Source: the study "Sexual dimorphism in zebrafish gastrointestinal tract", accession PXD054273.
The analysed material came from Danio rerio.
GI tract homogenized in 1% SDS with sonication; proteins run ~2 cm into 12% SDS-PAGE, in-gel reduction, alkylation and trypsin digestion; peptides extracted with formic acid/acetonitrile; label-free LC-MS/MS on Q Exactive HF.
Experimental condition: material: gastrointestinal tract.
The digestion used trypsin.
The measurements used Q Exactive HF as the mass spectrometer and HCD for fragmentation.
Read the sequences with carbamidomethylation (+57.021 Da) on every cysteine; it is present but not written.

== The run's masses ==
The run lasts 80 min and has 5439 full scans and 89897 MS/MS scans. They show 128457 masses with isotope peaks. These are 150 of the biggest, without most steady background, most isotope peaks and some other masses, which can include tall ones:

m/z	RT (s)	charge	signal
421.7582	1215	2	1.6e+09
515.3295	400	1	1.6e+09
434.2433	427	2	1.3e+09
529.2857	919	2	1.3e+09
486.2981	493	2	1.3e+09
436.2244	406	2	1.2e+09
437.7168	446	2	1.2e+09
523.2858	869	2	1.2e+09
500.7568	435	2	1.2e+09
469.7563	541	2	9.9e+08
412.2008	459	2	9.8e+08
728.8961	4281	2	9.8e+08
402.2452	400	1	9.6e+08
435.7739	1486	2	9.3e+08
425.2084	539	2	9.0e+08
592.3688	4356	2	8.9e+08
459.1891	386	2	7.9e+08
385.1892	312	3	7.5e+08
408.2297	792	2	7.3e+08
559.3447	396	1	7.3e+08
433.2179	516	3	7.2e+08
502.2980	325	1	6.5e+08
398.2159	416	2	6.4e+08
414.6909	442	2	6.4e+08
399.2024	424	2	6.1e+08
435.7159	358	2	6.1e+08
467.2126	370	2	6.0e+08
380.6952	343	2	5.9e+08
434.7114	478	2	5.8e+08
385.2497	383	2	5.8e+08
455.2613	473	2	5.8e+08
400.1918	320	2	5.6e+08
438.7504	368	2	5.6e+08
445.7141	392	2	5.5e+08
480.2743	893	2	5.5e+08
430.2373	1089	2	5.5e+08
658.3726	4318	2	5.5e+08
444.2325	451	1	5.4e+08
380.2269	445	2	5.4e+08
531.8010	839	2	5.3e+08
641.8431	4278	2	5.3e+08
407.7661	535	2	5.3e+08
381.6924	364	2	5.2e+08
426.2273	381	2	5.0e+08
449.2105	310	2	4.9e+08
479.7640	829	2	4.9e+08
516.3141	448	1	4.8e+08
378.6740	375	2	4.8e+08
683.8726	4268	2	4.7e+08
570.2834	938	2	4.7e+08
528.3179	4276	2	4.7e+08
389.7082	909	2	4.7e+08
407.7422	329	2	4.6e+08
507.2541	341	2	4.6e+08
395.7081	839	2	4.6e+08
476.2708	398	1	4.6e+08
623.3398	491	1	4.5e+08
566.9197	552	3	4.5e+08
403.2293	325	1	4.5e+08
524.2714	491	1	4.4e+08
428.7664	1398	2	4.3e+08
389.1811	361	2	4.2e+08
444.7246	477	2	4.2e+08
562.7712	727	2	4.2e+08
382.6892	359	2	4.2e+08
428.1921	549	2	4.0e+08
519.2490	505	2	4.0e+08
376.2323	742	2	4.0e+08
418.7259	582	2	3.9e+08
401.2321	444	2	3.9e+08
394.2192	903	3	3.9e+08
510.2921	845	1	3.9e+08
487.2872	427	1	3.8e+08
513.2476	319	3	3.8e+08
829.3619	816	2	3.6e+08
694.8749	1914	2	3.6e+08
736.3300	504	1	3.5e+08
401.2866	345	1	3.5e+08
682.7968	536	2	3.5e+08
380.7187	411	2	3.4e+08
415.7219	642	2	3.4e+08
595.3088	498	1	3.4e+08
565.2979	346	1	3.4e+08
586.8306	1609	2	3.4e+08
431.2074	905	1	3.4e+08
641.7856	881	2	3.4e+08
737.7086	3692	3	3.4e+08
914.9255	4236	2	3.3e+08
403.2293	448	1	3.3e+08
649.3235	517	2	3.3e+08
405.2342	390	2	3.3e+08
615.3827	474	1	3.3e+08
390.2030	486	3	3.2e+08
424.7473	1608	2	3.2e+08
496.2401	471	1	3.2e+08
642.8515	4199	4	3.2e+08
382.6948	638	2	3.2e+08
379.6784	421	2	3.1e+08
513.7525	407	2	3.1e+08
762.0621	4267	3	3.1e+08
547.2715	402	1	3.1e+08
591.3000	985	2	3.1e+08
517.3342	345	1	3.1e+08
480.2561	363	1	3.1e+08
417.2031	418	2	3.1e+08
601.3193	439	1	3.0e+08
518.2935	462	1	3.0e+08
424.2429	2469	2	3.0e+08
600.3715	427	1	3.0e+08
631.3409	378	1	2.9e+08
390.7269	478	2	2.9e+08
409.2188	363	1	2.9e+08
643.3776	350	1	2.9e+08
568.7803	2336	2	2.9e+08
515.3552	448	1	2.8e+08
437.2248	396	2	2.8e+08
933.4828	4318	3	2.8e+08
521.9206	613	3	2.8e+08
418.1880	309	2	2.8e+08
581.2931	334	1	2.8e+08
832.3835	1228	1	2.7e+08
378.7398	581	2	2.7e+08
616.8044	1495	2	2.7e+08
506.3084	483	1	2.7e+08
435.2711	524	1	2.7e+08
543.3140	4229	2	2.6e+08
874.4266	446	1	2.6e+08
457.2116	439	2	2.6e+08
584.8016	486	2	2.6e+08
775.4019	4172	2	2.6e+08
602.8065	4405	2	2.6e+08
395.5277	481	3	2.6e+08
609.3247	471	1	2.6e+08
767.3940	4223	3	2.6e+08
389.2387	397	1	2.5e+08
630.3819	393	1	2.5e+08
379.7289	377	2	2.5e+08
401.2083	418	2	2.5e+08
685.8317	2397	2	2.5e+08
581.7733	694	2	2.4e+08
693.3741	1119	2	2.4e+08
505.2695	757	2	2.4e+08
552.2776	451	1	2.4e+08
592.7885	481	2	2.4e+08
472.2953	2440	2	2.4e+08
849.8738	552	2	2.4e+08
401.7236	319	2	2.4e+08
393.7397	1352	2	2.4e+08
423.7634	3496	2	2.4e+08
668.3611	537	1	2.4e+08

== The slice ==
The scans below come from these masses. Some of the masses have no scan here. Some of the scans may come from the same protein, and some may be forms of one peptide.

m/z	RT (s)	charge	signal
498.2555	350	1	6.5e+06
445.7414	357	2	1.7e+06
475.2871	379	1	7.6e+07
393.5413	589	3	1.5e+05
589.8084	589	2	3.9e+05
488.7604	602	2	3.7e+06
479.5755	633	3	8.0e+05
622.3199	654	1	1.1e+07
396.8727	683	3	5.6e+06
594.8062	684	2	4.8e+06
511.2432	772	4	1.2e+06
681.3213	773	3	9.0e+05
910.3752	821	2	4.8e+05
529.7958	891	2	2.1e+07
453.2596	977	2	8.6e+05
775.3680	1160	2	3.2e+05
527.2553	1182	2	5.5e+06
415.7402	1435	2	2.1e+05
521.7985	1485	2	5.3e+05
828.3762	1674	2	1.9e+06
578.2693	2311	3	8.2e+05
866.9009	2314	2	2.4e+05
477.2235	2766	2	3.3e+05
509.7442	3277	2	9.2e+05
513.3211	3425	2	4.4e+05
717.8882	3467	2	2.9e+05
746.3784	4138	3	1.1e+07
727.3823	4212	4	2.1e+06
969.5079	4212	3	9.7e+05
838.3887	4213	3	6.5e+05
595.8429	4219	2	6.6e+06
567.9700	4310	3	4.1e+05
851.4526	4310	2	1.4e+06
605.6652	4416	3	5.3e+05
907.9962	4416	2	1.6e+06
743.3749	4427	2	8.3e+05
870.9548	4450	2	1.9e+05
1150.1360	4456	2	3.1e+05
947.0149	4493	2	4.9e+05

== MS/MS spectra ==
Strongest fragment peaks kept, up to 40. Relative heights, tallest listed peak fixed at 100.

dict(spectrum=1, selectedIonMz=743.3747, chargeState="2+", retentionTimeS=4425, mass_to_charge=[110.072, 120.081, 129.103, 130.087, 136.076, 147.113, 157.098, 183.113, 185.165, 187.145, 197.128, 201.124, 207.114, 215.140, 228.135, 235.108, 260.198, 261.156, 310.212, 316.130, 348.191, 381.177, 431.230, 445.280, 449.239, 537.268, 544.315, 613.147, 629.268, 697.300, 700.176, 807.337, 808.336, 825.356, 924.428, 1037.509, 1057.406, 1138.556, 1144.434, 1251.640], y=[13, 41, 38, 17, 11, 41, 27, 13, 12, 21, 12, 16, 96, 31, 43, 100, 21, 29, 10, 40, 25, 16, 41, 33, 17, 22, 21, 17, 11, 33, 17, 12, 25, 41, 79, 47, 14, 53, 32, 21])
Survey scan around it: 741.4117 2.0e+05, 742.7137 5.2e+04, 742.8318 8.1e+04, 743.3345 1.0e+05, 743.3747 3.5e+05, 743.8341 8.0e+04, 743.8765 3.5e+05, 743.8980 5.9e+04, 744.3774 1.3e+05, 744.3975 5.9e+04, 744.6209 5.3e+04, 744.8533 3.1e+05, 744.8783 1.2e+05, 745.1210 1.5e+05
Candidate peptides:
#1 SFLTLVQCFENK (confident)
From: Annexin (anxa2a, Q804G9)
Annotation: 235.108 is b2, 207.114 is a2, 924.428 is y7, 1138.556 is y9, 1037.509 is y8, 228.135 is internal-VQ, 431.230 is b4-18, 147.113 is y1, 825.356 is y6, 120.081 is imm(F), 129.103 is y1-18, 697.300 is y5, 215.140 is internal-LT, 261.156 is y2, 808.336 is y6-17, 348.191 is b3, 537.268 is y4, 187.145 is internal-LT-28, 1251.640 is y10, 544.315 is b5-18, 130.087 is y1-17, 449.239 is b4, 197.128 is internal-LT-18

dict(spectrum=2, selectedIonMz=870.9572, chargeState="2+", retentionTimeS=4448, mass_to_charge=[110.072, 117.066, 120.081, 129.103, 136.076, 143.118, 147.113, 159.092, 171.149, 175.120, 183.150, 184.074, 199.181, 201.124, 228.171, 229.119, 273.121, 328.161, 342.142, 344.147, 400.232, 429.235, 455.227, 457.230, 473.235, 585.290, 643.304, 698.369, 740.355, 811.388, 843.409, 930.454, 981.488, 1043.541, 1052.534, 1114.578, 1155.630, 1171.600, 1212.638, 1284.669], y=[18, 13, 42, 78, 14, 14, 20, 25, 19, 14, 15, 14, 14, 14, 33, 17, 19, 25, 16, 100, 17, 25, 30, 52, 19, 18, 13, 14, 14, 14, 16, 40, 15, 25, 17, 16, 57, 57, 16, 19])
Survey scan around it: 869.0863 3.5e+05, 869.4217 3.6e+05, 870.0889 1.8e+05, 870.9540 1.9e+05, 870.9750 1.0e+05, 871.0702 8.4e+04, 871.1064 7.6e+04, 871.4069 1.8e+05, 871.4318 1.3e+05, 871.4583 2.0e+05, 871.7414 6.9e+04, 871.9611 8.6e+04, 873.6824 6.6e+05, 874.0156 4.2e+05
Candidate peptides:
#1 IDDLLGALSSLSDLHAT (confident)
From: Hemoglobin, alpha adult 2 isoform X1 (hbaa2, A0AC58IQ12) (or a close relative)
Annotation: 344.147 is b3, 1171.600 is y12, 457.230 is b4, 930.454 is y9, 328.161 is y3, 429.235 is a4, 1043.541 is y10, 1284.669 is y13, 110.072 is imm(H), 229.119 is b2, 1114.578 is y11, 698.369 is b7, 201.124 is a2, 643.304 is y6

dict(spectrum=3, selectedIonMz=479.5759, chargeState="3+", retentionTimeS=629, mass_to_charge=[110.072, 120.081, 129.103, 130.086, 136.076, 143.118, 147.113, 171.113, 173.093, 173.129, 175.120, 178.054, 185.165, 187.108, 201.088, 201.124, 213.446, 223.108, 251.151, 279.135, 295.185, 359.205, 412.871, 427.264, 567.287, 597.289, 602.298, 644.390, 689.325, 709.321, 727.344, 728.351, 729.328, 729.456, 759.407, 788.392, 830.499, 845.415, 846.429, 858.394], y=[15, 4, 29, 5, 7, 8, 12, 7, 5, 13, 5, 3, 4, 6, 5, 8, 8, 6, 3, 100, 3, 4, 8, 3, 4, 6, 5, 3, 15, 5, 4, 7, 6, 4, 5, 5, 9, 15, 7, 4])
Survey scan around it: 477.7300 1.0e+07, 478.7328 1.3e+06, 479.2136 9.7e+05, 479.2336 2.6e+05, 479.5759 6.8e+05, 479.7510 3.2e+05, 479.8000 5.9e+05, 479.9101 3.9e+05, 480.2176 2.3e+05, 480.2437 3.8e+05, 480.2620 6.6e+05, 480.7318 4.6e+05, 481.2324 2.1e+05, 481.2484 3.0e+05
Candidate peptides: not identified

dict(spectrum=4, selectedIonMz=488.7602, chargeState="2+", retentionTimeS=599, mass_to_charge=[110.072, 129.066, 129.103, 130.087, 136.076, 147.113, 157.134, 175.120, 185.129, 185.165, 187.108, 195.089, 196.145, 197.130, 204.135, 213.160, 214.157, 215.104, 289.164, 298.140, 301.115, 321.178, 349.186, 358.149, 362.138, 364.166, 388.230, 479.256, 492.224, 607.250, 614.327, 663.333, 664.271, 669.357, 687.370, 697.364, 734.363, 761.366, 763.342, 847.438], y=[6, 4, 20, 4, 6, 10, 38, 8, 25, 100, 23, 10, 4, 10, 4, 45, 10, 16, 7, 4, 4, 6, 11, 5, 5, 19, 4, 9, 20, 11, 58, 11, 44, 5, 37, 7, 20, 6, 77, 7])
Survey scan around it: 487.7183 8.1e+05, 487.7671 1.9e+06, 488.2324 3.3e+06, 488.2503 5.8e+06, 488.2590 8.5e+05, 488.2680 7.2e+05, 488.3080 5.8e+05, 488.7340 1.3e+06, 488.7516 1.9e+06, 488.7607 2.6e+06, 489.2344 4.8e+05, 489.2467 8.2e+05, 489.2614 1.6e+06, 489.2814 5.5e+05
Candidate peptides:
#1 QIAGGDISSK selected as M+1 (fairly confident)
From: Integrator complex subunit 3 (ints3, Q1LXC9)
Annotation: 734.363 is y8, 129.103 is y1-18, 663.333 is y7, 147.113 is y1, 214.157 is a2, 479.256 is precursor-18(2+), 321.178 is y3, 130.087 is y1-17

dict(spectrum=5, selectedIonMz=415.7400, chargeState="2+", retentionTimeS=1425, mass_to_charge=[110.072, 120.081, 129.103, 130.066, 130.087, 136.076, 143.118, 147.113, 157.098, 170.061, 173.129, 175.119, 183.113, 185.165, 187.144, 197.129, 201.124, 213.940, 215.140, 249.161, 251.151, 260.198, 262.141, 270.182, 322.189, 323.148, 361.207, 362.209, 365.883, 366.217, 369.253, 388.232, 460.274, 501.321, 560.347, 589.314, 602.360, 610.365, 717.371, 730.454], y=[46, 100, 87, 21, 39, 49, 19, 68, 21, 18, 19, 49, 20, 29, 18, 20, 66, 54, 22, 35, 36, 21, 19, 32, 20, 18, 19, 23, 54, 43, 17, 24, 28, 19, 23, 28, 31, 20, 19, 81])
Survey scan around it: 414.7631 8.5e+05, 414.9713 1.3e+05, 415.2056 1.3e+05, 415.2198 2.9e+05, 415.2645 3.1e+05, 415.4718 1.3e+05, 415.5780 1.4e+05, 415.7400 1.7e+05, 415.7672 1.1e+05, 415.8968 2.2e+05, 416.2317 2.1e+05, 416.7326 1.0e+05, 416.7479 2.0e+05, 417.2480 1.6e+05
Candidate peptides:
#1 DLTLVNR (leaning)
From: Integrator complex subunit 3 (ints3, Q1LXC9), if the peptide is right
Annotation: 201.124 is a2, 175.119 is y1, 602.360 is y5, 388.232 is y3, 501.321 is y4

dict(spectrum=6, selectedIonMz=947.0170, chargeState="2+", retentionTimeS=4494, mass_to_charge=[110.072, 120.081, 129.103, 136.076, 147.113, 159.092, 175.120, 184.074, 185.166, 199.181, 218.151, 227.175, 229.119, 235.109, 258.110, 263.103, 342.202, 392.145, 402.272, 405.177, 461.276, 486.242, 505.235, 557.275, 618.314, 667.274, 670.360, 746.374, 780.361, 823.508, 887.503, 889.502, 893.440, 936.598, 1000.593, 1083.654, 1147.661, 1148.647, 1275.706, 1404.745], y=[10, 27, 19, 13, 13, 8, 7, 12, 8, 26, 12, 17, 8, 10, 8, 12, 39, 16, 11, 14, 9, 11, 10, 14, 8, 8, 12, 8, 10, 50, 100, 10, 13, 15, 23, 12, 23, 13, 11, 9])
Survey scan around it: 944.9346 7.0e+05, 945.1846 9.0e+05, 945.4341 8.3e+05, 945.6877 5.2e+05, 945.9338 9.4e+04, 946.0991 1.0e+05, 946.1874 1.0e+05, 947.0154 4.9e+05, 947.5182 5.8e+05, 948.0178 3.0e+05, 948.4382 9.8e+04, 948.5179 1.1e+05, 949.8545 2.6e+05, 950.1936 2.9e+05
Candidate peptides:
#1 LLDFEQFLPM[Oxidation]LQAIAK (confident)
From: Uncharacterized protein isoform X1 (wu:fa98e09, A0A8M9PKL9)
Annotation: 887.503 is y8, 823.508 is y8-64, 342.202 is b3, 120.081 is imm(F), 199.181 is a2, 1147.661 is y10, 1000.593 is y9, 129.103 is y1-18, 227.175 is b2, 392.145 is internal-DFE, 557.275 is internal-PM[Oxidation]LQA, 405.177 is internal-FEQ, 893.440 is b7, 147.113 is y1, 263.103 is internal-DF, 218.151 is y2, 670.360 is internal-PM[Oxidation]LQAI, 1083.654 is y10-64, 486.242 is internal-PM[Oxidation]LQ, 1275.706 is y11, 402.272 is y4, 235.109 is internal-DF-28, 1404.745 is y12, 746.374 is b6, 618.314 is b5, 258.110 is internal-EQ, 229.119 is internal-LD

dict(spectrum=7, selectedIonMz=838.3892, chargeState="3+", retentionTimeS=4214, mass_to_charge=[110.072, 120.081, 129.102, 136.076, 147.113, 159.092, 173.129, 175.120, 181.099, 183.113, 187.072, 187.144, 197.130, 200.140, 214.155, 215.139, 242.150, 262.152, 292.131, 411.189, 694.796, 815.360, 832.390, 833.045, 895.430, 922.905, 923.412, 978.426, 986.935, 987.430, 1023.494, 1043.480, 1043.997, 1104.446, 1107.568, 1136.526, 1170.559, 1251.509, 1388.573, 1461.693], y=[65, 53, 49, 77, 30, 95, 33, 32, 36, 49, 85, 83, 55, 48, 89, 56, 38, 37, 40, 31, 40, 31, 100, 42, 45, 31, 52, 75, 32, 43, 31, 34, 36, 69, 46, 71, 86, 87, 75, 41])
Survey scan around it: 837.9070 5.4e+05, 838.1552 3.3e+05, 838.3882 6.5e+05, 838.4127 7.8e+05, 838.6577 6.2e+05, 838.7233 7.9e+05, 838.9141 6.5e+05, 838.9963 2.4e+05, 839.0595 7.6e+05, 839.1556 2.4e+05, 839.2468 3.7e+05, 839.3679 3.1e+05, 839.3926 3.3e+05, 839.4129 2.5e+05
Candidate peptides:
#1 QLGEIQNTGAIHFFCNYEESR (confident)
From: 4-aminobutyrate aminotransferase, mitochondrial isoform X1 (abat, A0AC58IH31)
Annotation: 832.390 is precursor-18(3+), 214.155 is a2, 1251.509 is y9, 187.072 is internal-GE, 136.076 is imm(Y), 978.426 is y16-17(2+), 1388.573 is y10, 1136.526 is y19(2+), 1104.446 is y8, 110.072 is imm(H), 120.081 is imm(F), 923.412 is y15(2+) M+1, 1107.568 is b11-18, 987.430 is y16(2+) M+1, 694.796 is y10(2+), 242.150 is b2, 262.152 is y2, 1043.480 is y17(2+), 986.935 is y16(2+), 175.120 is y1, 922.905 is y15(2+), 815.360 is y13(2+), 411.189 is b4-17

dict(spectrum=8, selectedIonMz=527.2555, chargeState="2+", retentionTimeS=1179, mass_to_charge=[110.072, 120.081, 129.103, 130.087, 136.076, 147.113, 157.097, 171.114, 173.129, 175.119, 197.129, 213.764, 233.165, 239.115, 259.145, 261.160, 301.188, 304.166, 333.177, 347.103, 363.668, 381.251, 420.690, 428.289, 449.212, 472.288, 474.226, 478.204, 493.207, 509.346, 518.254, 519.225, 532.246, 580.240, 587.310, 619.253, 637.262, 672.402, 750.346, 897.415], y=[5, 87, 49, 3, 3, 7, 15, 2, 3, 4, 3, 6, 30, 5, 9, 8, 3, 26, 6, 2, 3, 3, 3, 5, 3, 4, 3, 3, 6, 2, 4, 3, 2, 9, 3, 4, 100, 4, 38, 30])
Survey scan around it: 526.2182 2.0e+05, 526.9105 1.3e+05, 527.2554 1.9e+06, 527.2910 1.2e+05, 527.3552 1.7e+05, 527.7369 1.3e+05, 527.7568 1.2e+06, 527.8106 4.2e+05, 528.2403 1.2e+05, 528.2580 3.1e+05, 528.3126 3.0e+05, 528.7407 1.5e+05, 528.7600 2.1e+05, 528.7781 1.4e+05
Candidate peptides:
#1 GVFLGSCGEK (confident)
From: 4-aminobutyrate aminotransferase, mitochondrial isoform X1 (abat, A0AC58IH31)
Annotation: 637.262 is y6, 120.081 is imm(F), 129.103 is a2, 750.346 is y7, 233.165 is internal-FL-28, 897.415 is y8, 304.166 is b3, 157.097 is b2, 580.240 is y5, 261.160 is internal-FL, 147.113 is y1, 493.207 is y4, 333.177 is y3, 619.253 is y6-18, 518.254 is precursor-18(2+), 130.087 is y1-17, 449.212 is y8(2+), 171.114 is internal-LG, 347.103 is internal-CGE

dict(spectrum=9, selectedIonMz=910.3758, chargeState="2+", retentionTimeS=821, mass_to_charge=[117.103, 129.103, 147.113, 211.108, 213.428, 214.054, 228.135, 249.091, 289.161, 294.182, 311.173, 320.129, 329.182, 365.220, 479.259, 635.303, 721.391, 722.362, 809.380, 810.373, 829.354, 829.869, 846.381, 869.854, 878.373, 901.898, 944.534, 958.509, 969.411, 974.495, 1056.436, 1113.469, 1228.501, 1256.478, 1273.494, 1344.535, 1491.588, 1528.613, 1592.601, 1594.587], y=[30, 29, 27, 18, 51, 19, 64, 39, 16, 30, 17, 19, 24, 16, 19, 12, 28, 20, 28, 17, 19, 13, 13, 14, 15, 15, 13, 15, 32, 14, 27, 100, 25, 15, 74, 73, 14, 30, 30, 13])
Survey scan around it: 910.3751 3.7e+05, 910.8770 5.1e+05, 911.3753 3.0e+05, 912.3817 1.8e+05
Candidate peptides:
#1 VQTM[Oxidation]ACGSCSNENAFK (confident)
From: 4-aminobutyrate aminotransferase, mitochondrial isoform X1 (abat, A0AC58IH31)
Annotation: 1113.469 is y10, 1273.494 is y11, 1344.535 is y12, 228.135 is b2, 249.091 is internal-TM[Oxidation], 969.411 is y8, 294.182 is y2, 1592.601 is y14, 1528.613 is y14-64, 129.103 is y1-18, 809.380 is y7, 147.113 is y1, 1056.436 is y9, 329.182 is b3, 320.129 is internal-TM[Oxidation]A, 479.259 is y4, 211.108 is b2-17, 311.173 is b3-18, 365.220 is y3, 1256.478 is y11-17, 878.373 is precursor-64(2+), 1491.588 is y13

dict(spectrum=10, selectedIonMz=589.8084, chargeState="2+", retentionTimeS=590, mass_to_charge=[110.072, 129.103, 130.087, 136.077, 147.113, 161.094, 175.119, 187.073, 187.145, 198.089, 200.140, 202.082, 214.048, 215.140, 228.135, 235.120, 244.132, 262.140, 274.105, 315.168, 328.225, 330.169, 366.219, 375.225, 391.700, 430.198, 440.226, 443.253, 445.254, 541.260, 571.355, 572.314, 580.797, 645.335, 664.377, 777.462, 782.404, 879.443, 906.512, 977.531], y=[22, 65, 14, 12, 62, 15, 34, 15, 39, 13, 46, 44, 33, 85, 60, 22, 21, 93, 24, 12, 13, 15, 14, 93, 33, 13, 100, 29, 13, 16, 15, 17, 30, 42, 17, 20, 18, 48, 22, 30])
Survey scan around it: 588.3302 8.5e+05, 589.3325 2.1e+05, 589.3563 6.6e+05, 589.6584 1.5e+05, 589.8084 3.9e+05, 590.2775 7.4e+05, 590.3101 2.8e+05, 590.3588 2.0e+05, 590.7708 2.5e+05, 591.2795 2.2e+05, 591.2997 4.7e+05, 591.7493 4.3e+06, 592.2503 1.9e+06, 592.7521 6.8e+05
Candidate peptides:
#1 SNAEIM[Oxidation]EIKK (confident)
From: Annexin (anxa2a, Q804G9)
Annotation: 129.103 is y1-18, 147.113 is y1, 202.082 is b2, 977.531 is y8, 580.797 is precursor-18(2+), 906.512 is y7, 777.462 is y6, 664.377 is y5, 130.087 is y1-17

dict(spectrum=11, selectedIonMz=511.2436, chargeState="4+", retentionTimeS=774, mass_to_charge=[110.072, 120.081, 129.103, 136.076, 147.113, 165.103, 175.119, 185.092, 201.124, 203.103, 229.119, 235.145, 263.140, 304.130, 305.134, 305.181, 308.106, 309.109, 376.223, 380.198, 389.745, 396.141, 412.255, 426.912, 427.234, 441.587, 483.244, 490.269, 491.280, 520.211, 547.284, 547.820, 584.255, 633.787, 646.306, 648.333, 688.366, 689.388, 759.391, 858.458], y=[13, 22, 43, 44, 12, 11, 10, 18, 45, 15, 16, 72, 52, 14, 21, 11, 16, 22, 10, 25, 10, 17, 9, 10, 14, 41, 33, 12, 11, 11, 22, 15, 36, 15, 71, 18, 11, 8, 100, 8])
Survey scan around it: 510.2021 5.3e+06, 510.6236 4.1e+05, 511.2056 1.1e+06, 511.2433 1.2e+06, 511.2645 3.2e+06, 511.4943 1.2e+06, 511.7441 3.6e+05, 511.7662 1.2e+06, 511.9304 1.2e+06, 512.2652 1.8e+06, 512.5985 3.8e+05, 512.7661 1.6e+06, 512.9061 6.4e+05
Candidate peptides:
#1 KHGCGFHVDEVQTGGGATGK (fairly confident)
From: 4-aminobutyrate aminotransferase, mitochondrial isoform X1 (abat, A0AC58IH31)
Annotation: 129.103 is y1-18, 584.255 is b10(2+), 120.081 is imm(F), 547.284 is y7, 648.333 is y8, 633.787 is b11(2+), 110.072 is imm(H), 147.113 is y1, 490.269 is y6, 305.181 is y3, 376.223 is y4
Probably mixed in: YVIYGNHR, 2+, precursor 511.26. Ions: 175.119 is y1, 263.140 is b2, 483.244 is y4, 646.306 is y5, 759.391 is y6, 858.458 is y7

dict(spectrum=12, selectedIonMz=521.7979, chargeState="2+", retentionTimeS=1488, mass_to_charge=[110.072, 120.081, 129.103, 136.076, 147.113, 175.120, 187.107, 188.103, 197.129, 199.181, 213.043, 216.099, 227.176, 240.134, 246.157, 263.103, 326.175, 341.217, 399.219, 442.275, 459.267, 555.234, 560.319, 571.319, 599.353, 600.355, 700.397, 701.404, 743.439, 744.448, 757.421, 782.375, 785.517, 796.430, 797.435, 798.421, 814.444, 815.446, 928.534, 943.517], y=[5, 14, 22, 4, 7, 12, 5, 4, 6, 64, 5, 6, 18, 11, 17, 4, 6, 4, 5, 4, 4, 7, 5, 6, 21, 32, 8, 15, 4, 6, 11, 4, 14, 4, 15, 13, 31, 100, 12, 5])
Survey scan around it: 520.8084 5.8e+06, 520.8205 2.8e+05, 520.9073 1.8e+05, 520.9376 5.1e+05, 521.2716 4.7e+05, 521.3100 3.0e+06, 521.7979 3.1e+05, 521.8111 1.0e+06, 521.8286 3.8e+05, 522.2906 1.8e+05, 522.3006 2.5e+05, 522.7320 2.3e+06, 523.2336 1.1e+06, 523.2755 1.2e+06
Candidate peptides:
#1 VSVDSLPGLR (tentative)
#2 VSVSVEAPVR (doubtful)
More than one peptide fits the precursor and some of the fragments.
Annotation (first sequence): 175.120 is y1, 757.421 is y7, 187.107 is b2, 943.517 is y9, 442.275 is y4

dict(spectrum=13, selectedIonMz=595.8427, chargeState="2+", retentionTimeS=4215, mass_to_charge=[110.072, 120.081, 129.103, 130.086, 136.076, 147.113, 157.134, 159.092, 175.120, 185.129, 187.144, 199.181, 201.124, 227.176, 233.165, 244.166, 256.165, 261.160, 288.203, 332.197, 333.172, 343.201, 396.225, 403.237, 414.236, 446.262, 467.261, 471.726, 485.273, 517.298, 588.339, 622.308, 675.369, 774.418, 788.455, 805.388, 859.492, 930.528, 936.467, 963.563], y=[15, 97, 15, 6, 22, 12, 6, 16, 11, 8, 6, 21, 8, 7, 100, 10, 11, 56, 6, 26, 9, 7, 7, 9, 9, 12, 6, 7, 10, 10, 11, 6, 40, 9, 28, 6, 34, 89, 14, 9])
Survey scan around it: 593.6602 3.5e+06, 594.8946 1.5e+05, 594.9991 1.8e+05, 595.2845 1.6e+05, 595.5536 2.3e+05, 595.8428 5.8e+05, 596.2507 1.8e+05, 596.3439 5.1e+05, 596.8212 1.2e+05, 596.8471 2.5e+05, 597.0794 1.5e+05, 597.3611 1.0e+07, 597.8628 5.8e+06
Candidate peptides:
#1 FLAALSAALADK (confident)
From: Hemoglobin, alpha adult 2 isoform X1 (hbaa2, A0AC58IQ12) (or a close relative)
Annotation: 233.165 is a2, 120.081 is imm(F), 930.528 is y10, 261.160 is b2, 675.369 is y7, 859.492 is y9, 788.455 is y8, 332.197 is b3, 129.103 is y1-18, 446.262 is y4, 147.113 is y1, 588.339 is y6, 256.165 is internal-LAA, 517.298 is y5, 403.237 is b4, 185.129 is internal-LA, 201.124 is internal-LS, 343.201 is internal-AALS, 130.086 is y1-17, 157.134 is internal-LA-28

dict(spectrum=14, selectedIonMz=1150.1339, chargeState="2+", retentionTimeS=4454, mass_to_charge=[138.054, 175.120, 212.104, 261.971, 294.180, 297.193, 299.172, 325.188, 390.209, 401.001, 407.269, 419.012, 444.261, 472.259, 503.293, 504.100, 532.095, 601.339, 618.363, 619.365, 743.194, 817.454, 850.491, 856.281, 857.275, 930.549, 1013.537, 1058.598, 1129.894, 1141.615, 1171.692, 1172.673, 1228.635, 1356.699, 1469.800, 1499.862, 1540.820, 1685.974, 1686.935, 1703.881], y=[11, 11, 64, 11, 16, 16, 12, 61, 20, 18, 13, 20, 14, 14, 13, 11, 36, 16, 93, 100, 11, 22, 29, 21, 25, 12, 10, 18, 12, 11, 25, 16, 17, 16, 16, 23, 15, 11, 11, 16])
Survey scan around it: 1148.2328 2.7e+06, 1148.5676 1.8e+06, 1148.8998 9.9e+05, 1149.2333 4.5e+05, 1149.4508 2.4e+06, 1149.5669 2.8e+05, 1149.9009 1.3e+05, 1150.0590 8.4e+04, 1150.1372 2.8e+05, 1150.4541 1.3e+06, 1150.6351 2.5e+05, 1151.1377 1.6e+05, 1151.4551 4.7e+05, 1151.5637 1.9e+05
Candidate peptides:
#1 ALLQGLYALQSQYPHLLSGAR (confident)
From: 4-aminobutyrate aminotransferase, mitochondrial isoform X1 (abat, A0AC58IH31)
Annotation: 850.491 is y8, 390.209 is y4, 1228.635 is y11, 1469.800 is y13, 1703.881 is y15, 1356.699 is y12, 1540.820 is y14, 503.293 is y5, 1141.615 is y10, 175.120 is y1, 1013.537 is y9

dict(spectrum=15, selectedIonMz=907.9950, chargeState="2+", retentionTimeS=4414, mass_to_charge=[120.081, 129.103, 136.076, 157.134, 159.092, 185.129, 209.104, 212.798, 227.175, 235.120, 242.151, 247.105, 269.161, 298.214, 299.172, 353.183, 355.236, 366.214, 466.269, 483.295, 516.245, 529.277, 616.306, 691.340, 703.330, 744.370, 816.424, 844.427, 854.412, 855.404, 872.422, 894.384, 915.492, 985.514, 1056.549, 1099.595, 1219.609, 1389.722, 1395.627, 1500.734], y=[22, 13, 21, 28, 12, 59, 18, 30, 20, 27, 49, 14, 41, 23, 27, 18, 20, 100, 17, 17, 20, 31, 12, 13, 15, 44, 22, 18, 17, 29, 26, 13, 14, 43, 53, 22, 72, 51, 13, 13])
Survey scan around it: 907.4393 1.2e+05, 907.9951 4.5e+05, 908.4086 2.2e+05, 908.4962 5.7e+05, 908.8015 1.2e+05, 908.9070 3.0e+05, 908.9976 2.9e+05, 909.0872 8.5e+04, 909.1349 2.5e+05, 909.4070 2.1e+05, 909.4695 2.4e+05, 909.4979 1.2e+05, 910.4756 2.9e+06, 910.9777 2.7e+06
Against scan 14, the neutral mass is about 484.28 Da lighter. Moved by the same mass: scan 14's y8 to 366.214 (y3 here), y11 to 744.370 (y6 here), y12 to 872.422 (y7 here), y13 to 985.514 (y8 here), y14 to 1056.549 (y9 here).
Candidate peptides:
#1 ALLQGLYALQSQYPHL (confident)
From: 4-aminobutyrate aminotransferase, mitochondrial isoform X1 (abat, A0AC58IH31)
Annotation: 366.214 is y3, 1219.609 is y10, 185.129 is b2, 1056.549 is y9, 1389.722 is y12, 242.151 is internal-LQ, 744.370 is y6, 985.514 is y8, 269.161 is y2, 529.277 is y4, 855.404 is y7-17, 157.134 is a2, 235.120 is internal-PH, 299.172 is internal-LQG, 872.422 is y7, 298.214 is b3, 136.076 is imm(Y), 355.236 is internal-LLQ, 227.175 is internal-LL, 854.412 is y7-18, 483.295 is b5, 466.269 is b5-17

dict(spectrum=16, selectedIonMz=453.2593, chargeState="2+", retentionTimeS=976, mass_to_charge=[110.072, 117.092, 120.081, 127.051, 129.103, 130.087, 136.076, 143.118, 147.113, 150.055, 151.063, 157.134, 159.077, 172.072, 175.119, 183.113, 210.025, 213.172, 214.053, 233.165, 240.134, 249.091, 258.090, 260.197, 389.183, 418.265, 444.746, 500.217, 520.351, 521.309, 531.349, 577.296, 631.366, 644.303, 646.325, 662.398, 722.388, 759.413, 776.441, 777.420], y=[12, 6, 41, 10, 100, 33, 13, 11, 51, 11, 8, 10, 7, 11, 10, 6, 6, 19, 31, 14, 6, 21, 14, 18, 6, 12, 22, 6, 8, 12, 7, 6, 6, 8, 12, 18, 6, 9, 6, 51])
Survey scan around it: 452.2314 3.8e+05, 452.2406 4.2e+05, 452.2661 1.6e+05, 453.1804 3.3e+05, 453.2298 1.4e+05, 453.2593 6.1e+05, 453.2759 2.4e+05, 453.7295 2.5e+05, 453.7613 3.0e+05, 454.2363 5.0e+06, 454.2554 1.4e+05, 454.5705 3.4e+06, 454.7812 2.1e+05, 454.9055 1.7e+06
Candidate peptides:
#1 KDMISALK (confident)
From: Annexin (anxa2a, Q804G9)
Annotation: 129.103 is y1-18, 147.113 is y1, 777.420 is y7, 130.087 is y1-17, 444.746 is precursor-17(2+), 662.398 is y6, 260.197 is y2, 646.325 is b6, 418.265 is y4, 759.413 is b7, 531.349 is y5

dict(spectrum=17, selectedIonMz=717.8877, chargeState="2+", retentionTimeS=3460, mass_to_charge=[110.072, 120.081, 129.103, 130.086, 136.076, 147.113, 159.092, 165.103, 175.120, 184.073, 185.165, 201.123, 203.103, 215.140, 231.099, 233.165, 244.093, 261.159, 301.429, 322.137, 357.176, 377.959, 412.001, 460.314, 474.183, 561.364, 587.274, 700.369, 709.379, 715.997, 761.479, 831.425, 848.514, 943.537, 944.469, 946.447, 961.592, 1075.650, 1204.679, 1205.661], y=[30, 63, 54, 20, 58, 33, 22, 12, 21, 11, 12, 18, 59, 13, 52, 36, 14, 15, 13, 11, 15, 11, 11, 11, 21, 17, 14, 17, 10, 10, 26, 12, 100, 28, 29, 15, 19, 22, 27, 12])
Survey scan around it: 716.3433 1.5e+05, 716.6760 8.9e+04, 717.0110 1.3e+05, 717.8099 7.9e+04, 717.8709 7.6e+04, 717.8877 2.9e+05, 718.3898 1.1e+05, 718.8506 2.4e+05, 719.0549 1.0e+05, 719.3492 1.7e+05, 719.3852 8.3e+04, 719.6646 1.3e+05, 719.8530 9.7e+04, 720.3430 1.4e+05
Candidate peptides:
#1 TEENLSTVTSIIK (confident)
From: HERV-H LTR-associating 2b, tandem duplicate 2 (hhla2b.2, A0ACD6B705)
Annotation: 848.514 is y8, 203.103 is a2, 129.103 is y1-18, 231.099 is b2, 147.113 is y1, 1204.679 is y11, 761.479 is y7, 1075.650 is y10, 474.183 is b4, 130.086 is y1-17, 961.592 is y9, 201.123 is internal-LS, 561.364 is y5, 357.176 is internal-ENL, 244.093 is internal-EN, 587.274 is b5, 460.314 is y4, 709.379 is precursor-17(2+)

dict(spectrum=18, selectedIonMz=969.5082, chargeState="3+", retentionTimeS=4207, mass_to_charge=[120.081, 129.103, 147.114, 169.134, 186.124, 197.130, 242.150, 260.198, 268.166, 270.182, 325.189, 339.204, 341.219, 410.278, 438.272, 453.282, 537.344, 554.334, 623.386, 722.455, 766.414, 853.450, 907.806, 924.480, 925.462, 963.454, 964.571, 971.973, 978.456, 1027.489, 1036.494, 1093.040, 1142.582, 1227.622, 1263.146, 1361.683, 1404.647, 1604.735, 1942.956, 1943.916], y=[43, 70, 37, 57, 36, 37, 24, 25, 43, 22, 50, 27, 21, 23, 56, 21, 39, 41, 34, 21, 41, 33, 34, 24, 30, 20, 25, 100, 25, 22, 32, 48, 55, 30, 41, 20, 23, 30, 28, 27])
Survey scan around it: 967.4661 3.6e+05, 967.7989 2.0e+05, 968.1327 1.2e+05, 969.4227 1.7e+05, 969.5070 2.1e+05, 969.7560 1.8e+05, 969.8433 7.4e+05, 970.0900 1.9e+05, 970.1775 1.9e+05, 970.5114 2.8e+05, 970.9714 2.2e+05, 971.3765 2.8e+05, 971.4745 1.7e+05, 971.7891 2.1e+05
Candidate peptides:
#1 GKPVAGIVIEPIQAEGGDNHASPDFFIK (confident)
From: 4-aminobutyrate aminotransferase, mitochondrial isoform X1 (abat, A0AC58IH31)
Annotation: 971.973 is y18(2+), 129.103 is y1-18, 169.134 is internal-PV-28, 438.272 is internal-PVAGI, 1142.582 is y21(2+), 325.189 is internal-PVAG, 1093.040 is y20(2+), 120.081 is imm(F), 268.166 is internal-PVA, 1263.146 is y24(2+), 766.414 is y6, 554.334 is y4, 537.344 is internal-PVAGIV, 147.114 is y1, 197.130 is internal-PV, 186.124 is b2, 623.386 is b7, 907.806 is y26(3+), 853.450 is y7, 1036.494 is y19(2+), 1227.622 is y23(2+), 1604.735 is y15, 1942.956 is y18, 339.204 is internal-PIQ, 964.571 is b10, 260.198 is y2, 924.480 is y8, 242.150 is internal-IQ, 1404.647 is y13, 1027.489 is y19-18(2+), 270.182 is internal-GIV, 341.219 is internal-VAGI, 453.282 is b5, 722.455 is b8, 963.454 is y18-17(2+)

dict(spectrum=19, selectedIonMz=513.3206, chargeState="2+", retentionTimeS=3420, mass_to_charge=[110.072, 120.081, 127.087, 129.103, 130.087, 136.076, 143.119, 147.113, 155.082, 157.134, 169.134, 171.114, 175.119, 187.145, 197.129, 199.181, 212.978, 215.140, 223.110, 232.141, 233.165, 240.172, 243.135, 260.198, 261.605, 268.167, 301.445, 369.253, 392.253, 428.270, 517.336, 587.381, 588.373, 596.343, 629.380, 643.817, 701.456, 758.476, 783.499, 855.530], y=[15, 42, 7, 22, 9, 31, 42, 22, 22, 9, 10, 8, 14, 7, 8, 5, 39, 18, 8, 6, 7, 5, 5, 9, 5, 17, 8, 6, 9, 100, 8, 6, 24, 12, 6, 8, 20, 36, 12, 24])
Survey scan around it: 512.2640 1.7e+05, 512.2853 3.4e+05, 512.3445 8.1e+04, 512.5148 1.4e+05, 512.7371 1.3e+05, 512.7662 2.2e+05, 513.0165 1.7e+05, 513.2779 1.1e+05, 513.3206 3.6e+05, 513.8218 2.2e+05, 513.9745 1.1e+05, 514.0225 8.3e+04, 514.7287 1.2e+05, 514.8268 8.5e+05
Candidate peptides:
#1 GIPGLASGIIK (confident)
From: Solute carrier family 12 member 4 (slc12a4, F1QBW2)
Annotation: 428.270 is y9(2+), 143.119 is a2, 758.476 is y8, 855.530 is y9, 588.373 is y6, 129.103 is y1-18, 155.082 is internal-PG, 147.113 is y1, 701.456 is y7, 268.167 is b3, 596.343 is b7, 130.087 is y1-17, 260.198 is y2, 517.336 is y5, 171.114 is b2, 127.087 is internal-PG-28, 240.172 is a3

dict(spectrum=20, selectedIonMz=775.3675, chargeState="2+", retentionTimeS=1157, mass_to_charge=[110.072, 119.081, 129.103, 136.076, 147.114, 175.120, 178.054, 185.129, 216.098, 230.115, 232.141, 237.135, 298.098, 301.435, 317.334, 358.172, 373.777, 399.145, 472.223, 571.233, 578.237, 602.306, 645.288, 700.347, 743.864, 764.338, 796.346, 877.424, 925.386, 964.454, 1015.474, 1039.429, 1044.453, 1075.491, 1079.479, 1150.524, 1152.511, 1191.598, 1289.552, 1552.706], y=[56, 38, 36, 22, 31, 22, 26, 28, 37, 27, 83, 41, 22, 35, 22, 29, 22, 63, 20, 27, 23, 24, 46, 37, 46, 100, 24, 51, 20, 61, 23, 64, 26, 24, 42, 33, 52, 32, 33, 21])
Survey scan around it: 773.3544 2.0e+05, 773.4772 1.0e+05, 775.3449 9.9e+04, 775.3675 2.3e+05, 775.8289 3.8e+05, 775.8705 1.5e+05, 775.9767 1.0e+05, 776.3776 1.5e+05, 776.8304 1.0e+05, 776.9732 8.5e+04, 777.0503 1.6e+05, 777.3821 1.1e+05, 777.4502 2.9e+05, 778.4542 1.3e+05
Candidate peptides:
#1 IASQADSIGQEAM[Oxidation]GR (confident)
From: Hemoglobin, alpha adult 2 isoform X1 (hbaa2, A0AC58IQ12) (or a close relative)
Annotation: 764.338 is y7, 232.141 is y2, 964.454 is y9, 877.424 is y8, 1079.479 is y10, 1150.524 is y11, 358.172 is internal-ASQA, 185.129 is b2, 175.120 is y1

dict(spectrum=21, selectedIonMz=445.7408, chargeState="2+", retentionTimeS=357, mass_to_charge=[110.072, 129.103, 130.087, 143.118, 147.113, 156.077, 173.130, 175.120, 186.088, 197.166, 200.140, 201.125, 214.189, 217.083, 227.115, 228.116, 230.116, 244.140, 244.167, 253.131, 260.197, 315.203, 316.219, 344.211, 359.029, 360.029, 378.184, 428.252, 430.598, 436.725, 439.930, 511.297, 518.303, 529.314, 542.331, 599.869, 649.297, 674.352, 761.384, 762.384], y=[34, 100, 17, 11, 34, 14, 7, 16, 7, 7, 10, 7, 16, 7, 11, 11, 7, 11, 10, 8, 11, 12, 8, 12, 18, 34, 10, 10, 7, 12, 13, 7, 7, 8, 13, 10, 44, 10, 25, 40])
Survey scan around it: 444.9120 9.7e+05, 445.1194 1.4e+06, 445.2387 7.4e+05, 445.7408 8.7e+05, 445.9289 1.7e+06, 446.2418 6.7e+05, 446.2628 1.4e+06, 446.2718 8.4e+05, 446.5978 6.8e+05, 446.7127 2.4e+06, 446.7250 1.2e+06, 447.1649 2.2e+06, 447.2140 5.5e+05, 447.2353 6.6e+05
Candidate peptides:
#1 KLAAECAK (confident)
From: Insulin-degrading enzyme (ide, A0A8M2BGX2)
Annotation: 129.103 is y1-18, 649.297 is y6, 762.384 is y7, 147.113 is y1, 130.087 is y1-17, 214.189 is a2, 378.184 is y3, 200.140 is y2-18, 201.125 is y2-17

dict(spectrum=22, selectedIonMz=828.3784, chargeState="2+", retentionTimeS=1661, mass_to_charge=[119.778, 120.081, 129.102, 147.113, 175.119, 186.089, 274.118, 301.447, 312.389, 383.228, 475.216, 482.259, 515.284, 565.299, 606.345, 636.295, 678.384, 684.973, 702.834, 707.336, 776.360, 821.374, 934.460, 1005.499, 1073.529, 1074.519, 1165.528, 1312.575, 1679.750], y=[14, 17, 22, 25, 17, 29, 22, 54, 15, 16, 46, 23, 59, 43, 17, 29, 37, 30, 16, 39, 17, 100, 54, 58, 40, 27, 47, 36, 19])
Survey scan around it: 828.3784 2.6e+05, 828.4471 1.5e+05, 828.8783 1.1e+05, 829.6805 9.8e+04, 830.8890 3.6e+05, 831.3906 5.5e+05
Candidate peptides:
#1 GQGTFCAINASSDATR (confident)
From: 4-aminobutyrate aminotransferase, mitochondrial isoform X1 (abat, A0AC58IH31)
Annotation: 821.374 is y8, 1005.499 is y10, 934.460 is y9, 1165.528 is y11, 707.336 is y7, 636.295 is y6, 186.089 is b2, 175.119 is y1, 120.081 is imm(F)

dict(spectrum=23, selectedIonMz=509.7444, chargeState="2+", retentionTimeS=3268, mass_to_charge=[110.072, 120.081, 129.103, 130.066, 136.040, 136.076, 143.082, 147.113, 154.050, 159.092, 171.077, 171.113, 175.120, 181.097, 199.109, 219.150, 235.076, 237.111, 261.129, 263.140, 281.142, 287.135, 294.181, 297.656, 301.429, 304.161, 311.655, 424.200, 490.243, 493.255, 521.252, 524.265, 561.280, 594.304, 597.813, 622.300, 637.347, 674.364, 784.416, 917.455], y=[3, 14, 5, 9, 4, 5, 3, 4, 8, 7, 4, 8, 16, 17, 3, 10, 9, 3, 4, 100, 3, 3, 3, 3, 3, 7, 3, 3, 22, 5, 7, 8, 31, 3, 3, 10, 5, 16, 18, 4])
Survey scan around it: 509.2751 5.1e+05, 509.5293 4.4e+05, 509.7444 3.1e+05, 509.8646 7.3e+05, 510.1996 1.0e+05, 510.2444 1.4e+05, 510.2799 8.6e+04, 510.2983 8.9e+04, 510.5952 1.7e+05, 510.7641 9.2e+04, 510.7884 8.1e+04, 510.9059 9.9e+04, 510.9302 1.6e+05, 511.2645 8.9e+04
Candidate peptides:
#1 SM[Oxidation]FIWYR (confident)
From: 4-aminobutyrate aminotransferase, mitochondrial isoform X1 (abat, A0AC58IH31)
Annotation: 784.416 is y5, 175.120 is y1, 120.081 is imm(F), 235.076 is b2, 524.265 is y3, 159.092 is imm(W), 637.347 is y4, 136.076 is imm(Y), 171.077 is b2-64

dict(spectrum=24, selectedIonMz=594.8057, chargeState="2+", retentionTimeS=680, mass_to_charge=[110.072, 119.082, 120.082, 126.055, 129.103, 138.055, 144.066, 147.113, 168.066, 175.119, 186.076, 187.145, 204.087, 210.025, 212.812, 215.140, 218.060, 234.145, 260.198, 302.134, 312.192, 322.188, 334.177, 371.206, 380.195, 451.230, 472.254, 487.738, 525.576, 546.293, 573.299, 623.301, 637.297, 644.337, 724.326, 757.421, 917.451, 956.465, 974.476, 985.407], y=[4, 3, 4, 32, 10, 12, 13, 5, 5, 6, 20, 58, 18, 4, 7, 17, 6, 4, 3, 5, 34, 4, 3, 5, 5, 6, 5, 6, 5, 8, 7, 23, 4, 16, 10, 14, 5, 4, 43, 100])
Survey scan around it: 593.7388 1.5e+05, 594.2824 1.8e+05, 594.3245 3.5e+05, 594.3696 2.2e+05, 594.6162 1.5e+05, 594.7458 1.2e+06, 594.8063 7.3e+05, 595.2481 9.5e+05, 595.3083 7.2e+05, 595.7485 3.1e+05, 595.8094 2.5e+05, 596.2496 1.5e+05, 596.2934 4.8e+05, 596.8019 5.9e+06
Candidate peptides:
#1 TLGCLATTHSK (confident)
From: 4-aminobutyrate aminotransferase, mitochondrial isoform X1 (abat, A0AC58IH31)
Annotation: 187.145 is a2, 974.476 is y9, 215.140 is b2, 644.337 is y6, 757.421 is y7, 129.103 is y1-18, 573.299 is y5, 487.738 is y9(2+), 371.206 is y3, 147.113 is y1, 472.254 is y4, 917.451 is y8, 234.145 is y2, 956.465 is y9-18, 110.072 is imm(H)

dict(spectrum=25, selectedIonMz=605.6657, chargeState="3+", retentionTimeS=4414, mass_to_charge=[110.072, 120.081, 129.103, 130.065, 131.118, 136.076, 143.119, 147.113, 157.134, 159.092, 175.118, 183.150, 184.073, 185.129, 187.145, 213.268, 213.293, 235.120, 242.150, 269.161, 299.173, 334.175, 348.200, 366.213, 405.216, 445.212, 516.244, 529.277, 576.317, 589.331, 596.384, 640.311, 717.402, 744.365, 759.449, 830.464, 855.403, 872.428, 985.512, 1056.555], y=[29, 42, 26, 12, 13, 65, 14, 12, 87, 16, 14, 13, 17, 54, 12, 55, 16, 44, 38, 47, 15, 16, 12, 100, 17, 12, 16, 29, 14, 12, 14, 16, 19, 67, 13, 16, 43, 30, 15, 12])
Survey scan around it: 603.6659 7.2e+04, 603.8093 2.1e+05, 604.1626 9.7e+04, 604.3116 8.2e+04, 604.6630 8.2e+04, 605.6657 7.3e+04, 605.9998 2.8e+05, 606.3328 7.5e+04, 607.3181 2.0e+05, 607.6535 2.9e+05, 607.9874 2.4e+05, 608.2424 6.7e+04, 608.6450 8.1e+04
Same neutral mass as scan 15, at another charge and at about the same time. Recurring here: scan 15's b2, y2, y3, y4, y6, y7, y8 and y9.
Candidate peptides:
#1 ALLQGLYALQSQYPHL (confident)
From: 4-aminobutyrate aminotransferase, mitochondrial isoform X1 (abat, A0AC58IH31)
Annotation: 366.213 is y3, 157.134 is a2, 744.365 is y6, 136.076 is imm(Y), 185.129 is b2, 269.161 is y2, 235.120 is internal-PH, 855.403 is y7-17, 242.150 is internal-LQ, 872.428 is y7, 110.072 is imm(H), 529.277 is y4, 405.216 is internal-GLYA, 830.464 is b8, 334.175 is internal-GLY, 640.311 is y5-17, 299.173 is internal-LQG, 985.512 is y8, 596.384 is b6, 759.449 is b7, 1056.555 is y9

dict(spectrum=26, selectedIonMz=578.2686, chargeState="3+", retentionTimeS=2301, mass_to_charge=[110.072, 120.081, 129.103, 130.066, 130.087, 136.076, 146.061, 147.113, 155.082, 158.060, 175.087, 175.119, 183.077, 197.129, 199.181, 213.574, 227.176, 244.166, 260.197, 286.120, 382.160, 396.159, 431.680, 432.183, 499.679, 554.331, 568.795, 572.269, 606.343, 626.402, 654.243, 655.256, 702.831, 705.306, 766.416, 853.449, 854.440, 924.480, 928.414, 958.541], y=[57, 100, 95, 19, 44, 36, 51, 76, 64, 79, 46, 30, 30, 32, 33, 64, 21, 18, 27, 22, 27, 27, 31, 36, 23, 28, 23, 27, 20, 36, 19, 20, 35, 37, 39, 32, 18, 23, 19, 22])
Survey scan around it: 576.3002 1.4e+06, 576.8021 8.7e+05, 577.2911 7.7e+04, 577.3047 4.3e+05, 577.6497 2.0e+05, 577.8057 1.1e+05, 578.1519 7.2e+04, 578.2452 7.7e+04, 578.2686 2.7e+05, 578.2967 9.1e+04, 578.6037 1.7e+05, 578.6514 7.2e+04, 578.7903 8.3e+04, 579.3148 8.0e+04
Against scan 18, the neutral mass is about 1173.72 Da lighter. The peaks in common include that scan's y1, y2, y4, y6, y7 and y8.
Candidate peptides:
#1 QAEGGDNHASPDFFIK (fairly confident)
From: 4-aminobutyrate aminotransferase, mitochondrial isoform X1 (abat, A0AC58IH31)
Annotation: 120.081 is imm(F), 129.103 is y1-18, 147.113 is y1, 110.072 is imm(H), 130.087 is y1-17, 766.416 is y6, 702.831 is y13(2+), 853.449 is y7, 431.680 is b9-18(2+), 183.077 is b2-17, 554.331 is y4, 260.197 is y2, 396.159 is b8-18(2+), 572.269 is precursor-18(3+), 924.480 is y8, 655.256 is b13-17(2+), 654.243 is b7-18

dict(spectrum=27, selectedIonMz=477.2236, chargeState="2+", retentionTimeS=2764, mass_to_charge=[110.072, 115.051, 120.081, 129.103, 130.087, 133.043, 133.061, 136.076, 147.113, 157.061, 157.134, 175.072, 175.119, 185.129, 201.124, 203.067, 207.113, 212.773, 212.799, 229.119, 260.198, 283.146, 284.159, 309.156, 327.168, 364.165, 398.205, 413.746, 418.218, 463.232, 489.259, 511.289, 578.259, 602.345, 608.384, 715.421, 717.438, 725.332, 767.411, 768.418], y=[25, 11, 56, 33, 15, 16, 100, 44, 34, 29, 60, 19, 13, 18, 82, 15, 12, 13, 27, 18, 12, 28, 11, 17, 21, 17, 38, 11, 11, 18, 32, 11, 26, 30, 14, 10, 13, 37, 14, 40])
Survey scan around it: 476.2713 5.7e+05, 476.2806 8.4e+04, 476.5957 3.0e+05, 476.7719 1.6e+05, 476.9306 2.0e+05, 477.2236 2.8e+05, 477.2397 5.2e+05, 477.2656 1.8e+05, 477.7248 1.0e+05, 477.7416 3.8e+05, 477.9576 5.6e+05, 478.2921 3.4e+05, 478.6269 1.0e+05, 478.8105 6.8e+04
Candidate peptides:
#1 DLFDVCGK (confident)
From: Solute carrier family 12 member 4 (slc12a4, F1QBW2)
Annotation: 201.124 is a2, 120.081 is imm(F), 725.332 is y6, 147.113 is y1, 129.103 is y1-18, 578.259 is y5, 463.232 is y4, 229.119 is b2, 364.165 is y3, 133.043 is imm(C(cam)), 130.087 is y1-17
Probably mixed in: KIHPQIIIAGWR, 3+, precursor 477.96. Ions: 175.119 is y1, 418.218 is y3, 489.259 is y4, 602.345 is y5, 715.421 is y6, 717.438 is b6

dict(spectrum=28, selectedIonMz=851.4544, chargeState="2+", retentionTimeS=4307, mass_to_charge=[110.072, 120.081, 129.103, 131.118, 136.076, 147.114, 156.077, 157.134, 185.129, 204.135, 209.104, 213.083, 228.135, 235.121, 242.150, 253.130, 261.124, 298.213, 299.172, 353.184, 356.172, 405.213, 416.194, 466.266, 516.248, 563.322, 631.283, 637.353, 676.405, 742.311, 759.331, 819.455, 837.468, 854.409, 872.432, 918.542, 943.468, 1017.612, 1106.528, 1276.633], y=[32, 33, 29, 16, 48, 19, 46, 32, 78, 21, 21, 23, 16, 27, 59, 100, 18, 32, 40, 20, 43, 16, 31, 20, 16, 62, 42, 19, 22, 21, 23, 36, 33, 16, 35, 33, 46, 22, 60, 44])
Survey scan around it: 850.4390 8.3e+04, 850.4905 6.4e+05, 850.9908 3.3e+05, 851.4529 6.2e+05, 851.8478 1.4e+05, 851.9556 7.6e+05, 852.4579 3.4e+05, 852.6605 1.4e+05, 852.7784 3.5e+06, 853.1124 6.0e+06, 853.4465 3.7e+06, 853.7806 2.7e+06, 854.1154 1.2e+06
Relative to scan 25, the neutral mass is about 113.08 Da lighter. Shared peaks include scan 25's b2. Shifted by that mass: that scan's y2 to 156.077 (y1 here), y3 to 253.130 (y2 here), y4 to 416.194 (y3 here), y6 to 631.283 (y5 here), y8 to 872.432 (y7 here).
Candidate peptides:
#1 ALLQGLYALQSQYPH (confident)
From: 4-aminobutyrate aminotransferase, mitochondrial isoform X1 (abat, A0AC58IH31)
Annotation: 253.130 is y2, 185.129 is b2, 1106.528 is y9, 242.150 is internal-LQ, 136.076 is imm(Y), 943.468 is y8, 156.077 is y1, 1276.633 is y11, 631.283 is y5, 299.172 is internal-LQG, 872.432 is y7, 298.213 is b3, 110.072 is imm(H), 157.134 is a2, 416.194 is y3, 235.121 is y2-18, 742.311 is y6-17, 466.266 is b5-17, 261.124 is internal-YP, 854.409 is y7-18, 405.213 is internal-GLYA

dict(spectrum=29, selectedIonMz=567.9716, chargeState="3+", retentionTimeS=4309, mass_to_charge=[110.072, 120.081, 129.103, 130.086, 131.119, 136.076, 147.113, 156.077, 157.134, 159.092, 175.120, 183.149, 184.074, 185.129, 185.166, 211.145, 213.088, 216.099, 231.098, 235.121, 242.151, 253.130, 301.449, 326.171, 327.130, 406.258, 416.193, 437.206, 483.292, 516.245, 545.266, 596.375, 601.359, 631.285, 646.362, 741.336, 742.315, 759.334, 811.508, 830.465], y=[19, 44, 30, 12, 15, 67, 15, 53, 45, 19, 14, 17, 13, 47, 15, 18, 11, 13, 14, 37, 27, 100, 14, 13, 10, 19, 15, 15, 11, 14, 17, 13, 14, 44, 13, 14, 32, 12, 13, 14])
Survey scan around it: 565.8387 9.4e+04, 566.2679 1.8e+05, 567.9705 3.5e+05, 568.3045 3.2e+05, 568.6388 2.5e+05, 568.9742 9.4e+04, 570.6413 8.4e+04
The same neutral mass as scan 28, in a different charge state and at about the same time. The peaks in common include scan 28's b2, y1, y2, y3 and y5.
Candidate peptides:
#1 ALLQGLYALQSQYPH (confident)
From: 4-aminobutyrate aminotransferase, mitochondrial isoform X1 (abat, A0AC58IH31)
Annotation: 253.130 is y2, 136.076 is imm(Y), 156.077 is y1, 185.129 is b2, 157.134 is a2, 631.285 is y5, 235.121 is y2-18, 742.315 is y6-17, 242.151 is internal-LQ, 110.072 is imm(H), 416.193 is y3, 741.336 is y6-18, 596.375 is b6, 216.099 is internal-QS, 759.334 is y6, 483.292 is b5

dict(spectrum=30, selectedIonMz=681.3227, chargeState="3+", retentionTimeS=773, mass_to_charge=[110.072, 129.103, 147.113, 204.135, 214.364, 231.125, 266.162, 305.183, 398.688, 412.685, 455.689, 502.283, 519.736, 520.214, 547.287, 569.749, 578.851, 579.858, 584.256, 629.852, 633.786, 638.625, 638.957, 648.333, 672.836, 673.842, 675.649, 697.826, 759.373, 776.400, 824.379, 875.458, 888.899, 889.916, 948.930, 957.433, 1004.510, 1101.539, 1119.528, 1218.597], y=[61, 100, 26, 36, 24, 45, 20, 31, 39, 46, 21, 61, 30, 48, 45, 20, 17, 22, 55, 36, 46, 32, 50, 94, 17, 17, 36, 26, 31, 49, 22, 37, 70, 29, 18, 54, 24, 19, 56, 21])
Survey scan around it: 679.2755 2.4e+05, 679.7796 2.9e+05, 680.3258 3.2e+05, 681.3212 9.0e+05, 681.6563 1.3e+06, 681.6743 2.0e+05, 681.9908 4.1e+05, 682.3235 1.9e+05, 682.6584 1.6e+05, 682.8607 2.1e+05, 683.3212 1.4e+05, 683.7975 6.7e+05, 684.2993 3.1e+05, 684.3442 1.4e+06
The same neutral mass as scan 11, at another charge and at about the same time. The peaks in common include that scan's b10(2+), b11(2+), y1, y3, y7 and y8.
Candidate peptides:
#1 KHGCGFHVDEVQTGGGATGK (confident)
From: 4-aminobutyrate aminotransferase, mitochondrial isoform X1 (abat, A0AC58IH31)
Annotation: 129.103 is y1-18, 648.333 is y8, 888.899 is y18(2+), 110.072 is imm(H), 1119.528 is y12, 584.256 is b10(2+), 957.433 is y19(2+), 638.957 is y19(3+) M+1, 776.400 is y9, 412.685 is b7(2+), 633.786 is b11(2+), 547.287 is y7, 875.458 is y10, 675.649 is precursor-17(3+), 204.135 is y2, 638.625 is y19(3+), 305.183 is y3, 759.373 is y9-17, 519.736 is b9(2+), 147.113 is y1, 697.826 is b12(2+), 1004.510 is y11, 1218.597 is y13, 266.162 is b2, 948.930 is y19-17(2+)

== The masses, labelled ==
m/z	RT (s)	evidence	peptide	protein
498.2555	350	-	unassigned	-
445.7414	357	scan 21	KLAAECAK	ide
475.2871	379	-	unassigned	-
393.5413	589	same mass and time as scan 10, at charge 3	SNAEIM[Oxidation]EIKK	anxa2a
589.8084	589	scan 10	SNAEIM[Oxidation]EIKK	anxa2a
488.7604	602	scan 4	QIAGGDISSK selected as M+1	ints3
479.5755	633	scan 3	unassigned	-
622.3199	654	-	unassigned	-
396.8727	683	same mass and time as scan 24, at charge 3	TLGCLATTHSK	abat
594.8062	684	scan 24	TLGCLATTHSK	abat
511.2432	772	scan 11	KHGCGFHVDEVQTGGGATGK	abat
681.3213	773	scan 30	KHGCGFHVDEVQTGGGATGK	abat
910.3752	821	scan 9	VQTM[Oxidation]ACGSCSNENAFK	abat
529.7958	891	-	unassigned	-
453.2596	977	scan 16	KDMISALK	anxa2a
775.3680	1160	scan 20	IASQADSIGQEAM[Oxidation]GR	hbaa2 (or a close relative)
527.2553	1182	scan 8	GVFLGSCGEK	abat
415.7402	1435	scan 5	DLTLVNR (uncertain)	ints3, if the peptide is right
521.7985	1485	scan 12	VSVDSLPGLR (uncertain)	-
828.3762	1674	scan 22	GQGTFCAINASSDATR	abat
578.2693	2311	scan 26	QAEGGDNHASPDFFIK	abat
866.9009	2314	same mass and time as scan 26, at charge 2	QAEGGDNHASPDFFIK	abat
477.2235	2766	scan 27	DLFDVCGK	slc12a4
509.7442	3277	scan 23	SM[Oxidation]FIWYR	abat
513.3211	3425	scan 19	GIPGLASGIIK	slc12a4
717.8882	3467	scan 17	TEENLSTVTSIIK	hhla2b.2
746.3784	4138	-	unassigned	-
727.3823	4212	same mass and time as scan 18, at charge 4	GKPVAGIVIEPIQAEGGDNHASPDFFIK	abat
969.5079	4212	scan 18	GKPVAGIVIEPIQAEGGDNHASPDFFIK	abat
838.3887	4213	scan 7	QLGEIQNTGAIHFFCNYEESR	abat
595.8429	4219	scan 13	FLAALSAALADK	hbaa2 (or a close relative)
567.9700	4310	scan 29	ALLQGLYALQSQYPH	abat
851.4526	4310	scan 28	ALLQGLYALQSQYPH	abat
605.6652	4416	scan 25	ALLQGLYALQSQYPHL	abat
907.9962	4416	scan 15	ALLQGLYALQSQYPHL	abat
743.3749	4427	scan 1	SFLTLVQCFENK	anxa2a
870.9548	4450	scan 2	IDDLLGALSSLSDLHAT	hbaa2 (or a close relative)
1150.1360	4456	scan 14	ALLQGLYALQSQYPHLLSGAR	abat
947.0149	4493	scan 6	LLDFEQFLPM[Oxidation]LQAIAK	wu:fa98e09

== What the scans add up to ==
- Scans 1, 10 and 16: 3 peptides of Annexin (anxa2a, Q804G9). These scans cover residues 79-86, 134-143 and 253-264 of its 337 residues.
- Scans 2, 13 and 20: 3 peptides of Hemoglobin, alpha adult 2 isoform X1 (hbaa2, A0AC58IQ12). These scans cover residues 50-64, 107-123 and 162-173 of its 175 residues.
- Scans 7, 8, 9, 11, 14, 15, 18, 22, 23, 24, 25, 26, 28, 29 and 30: 12 peptides of 4-aminobutyrate aminotransferase, mitochondrial isoform X1 (abat, A0AC58IH31). These scans cover residues 61-81, 158-180, 221-231, 284-311, 318-337, 414-450 and 461-470 of its 500 residues.
- Scans 19 and 27: 2 peptides of Solute carrier family 12 member 4 (slc12a4, F1QBW2). These scans cover residues 327-334 and 376-386 of its 1095 residues.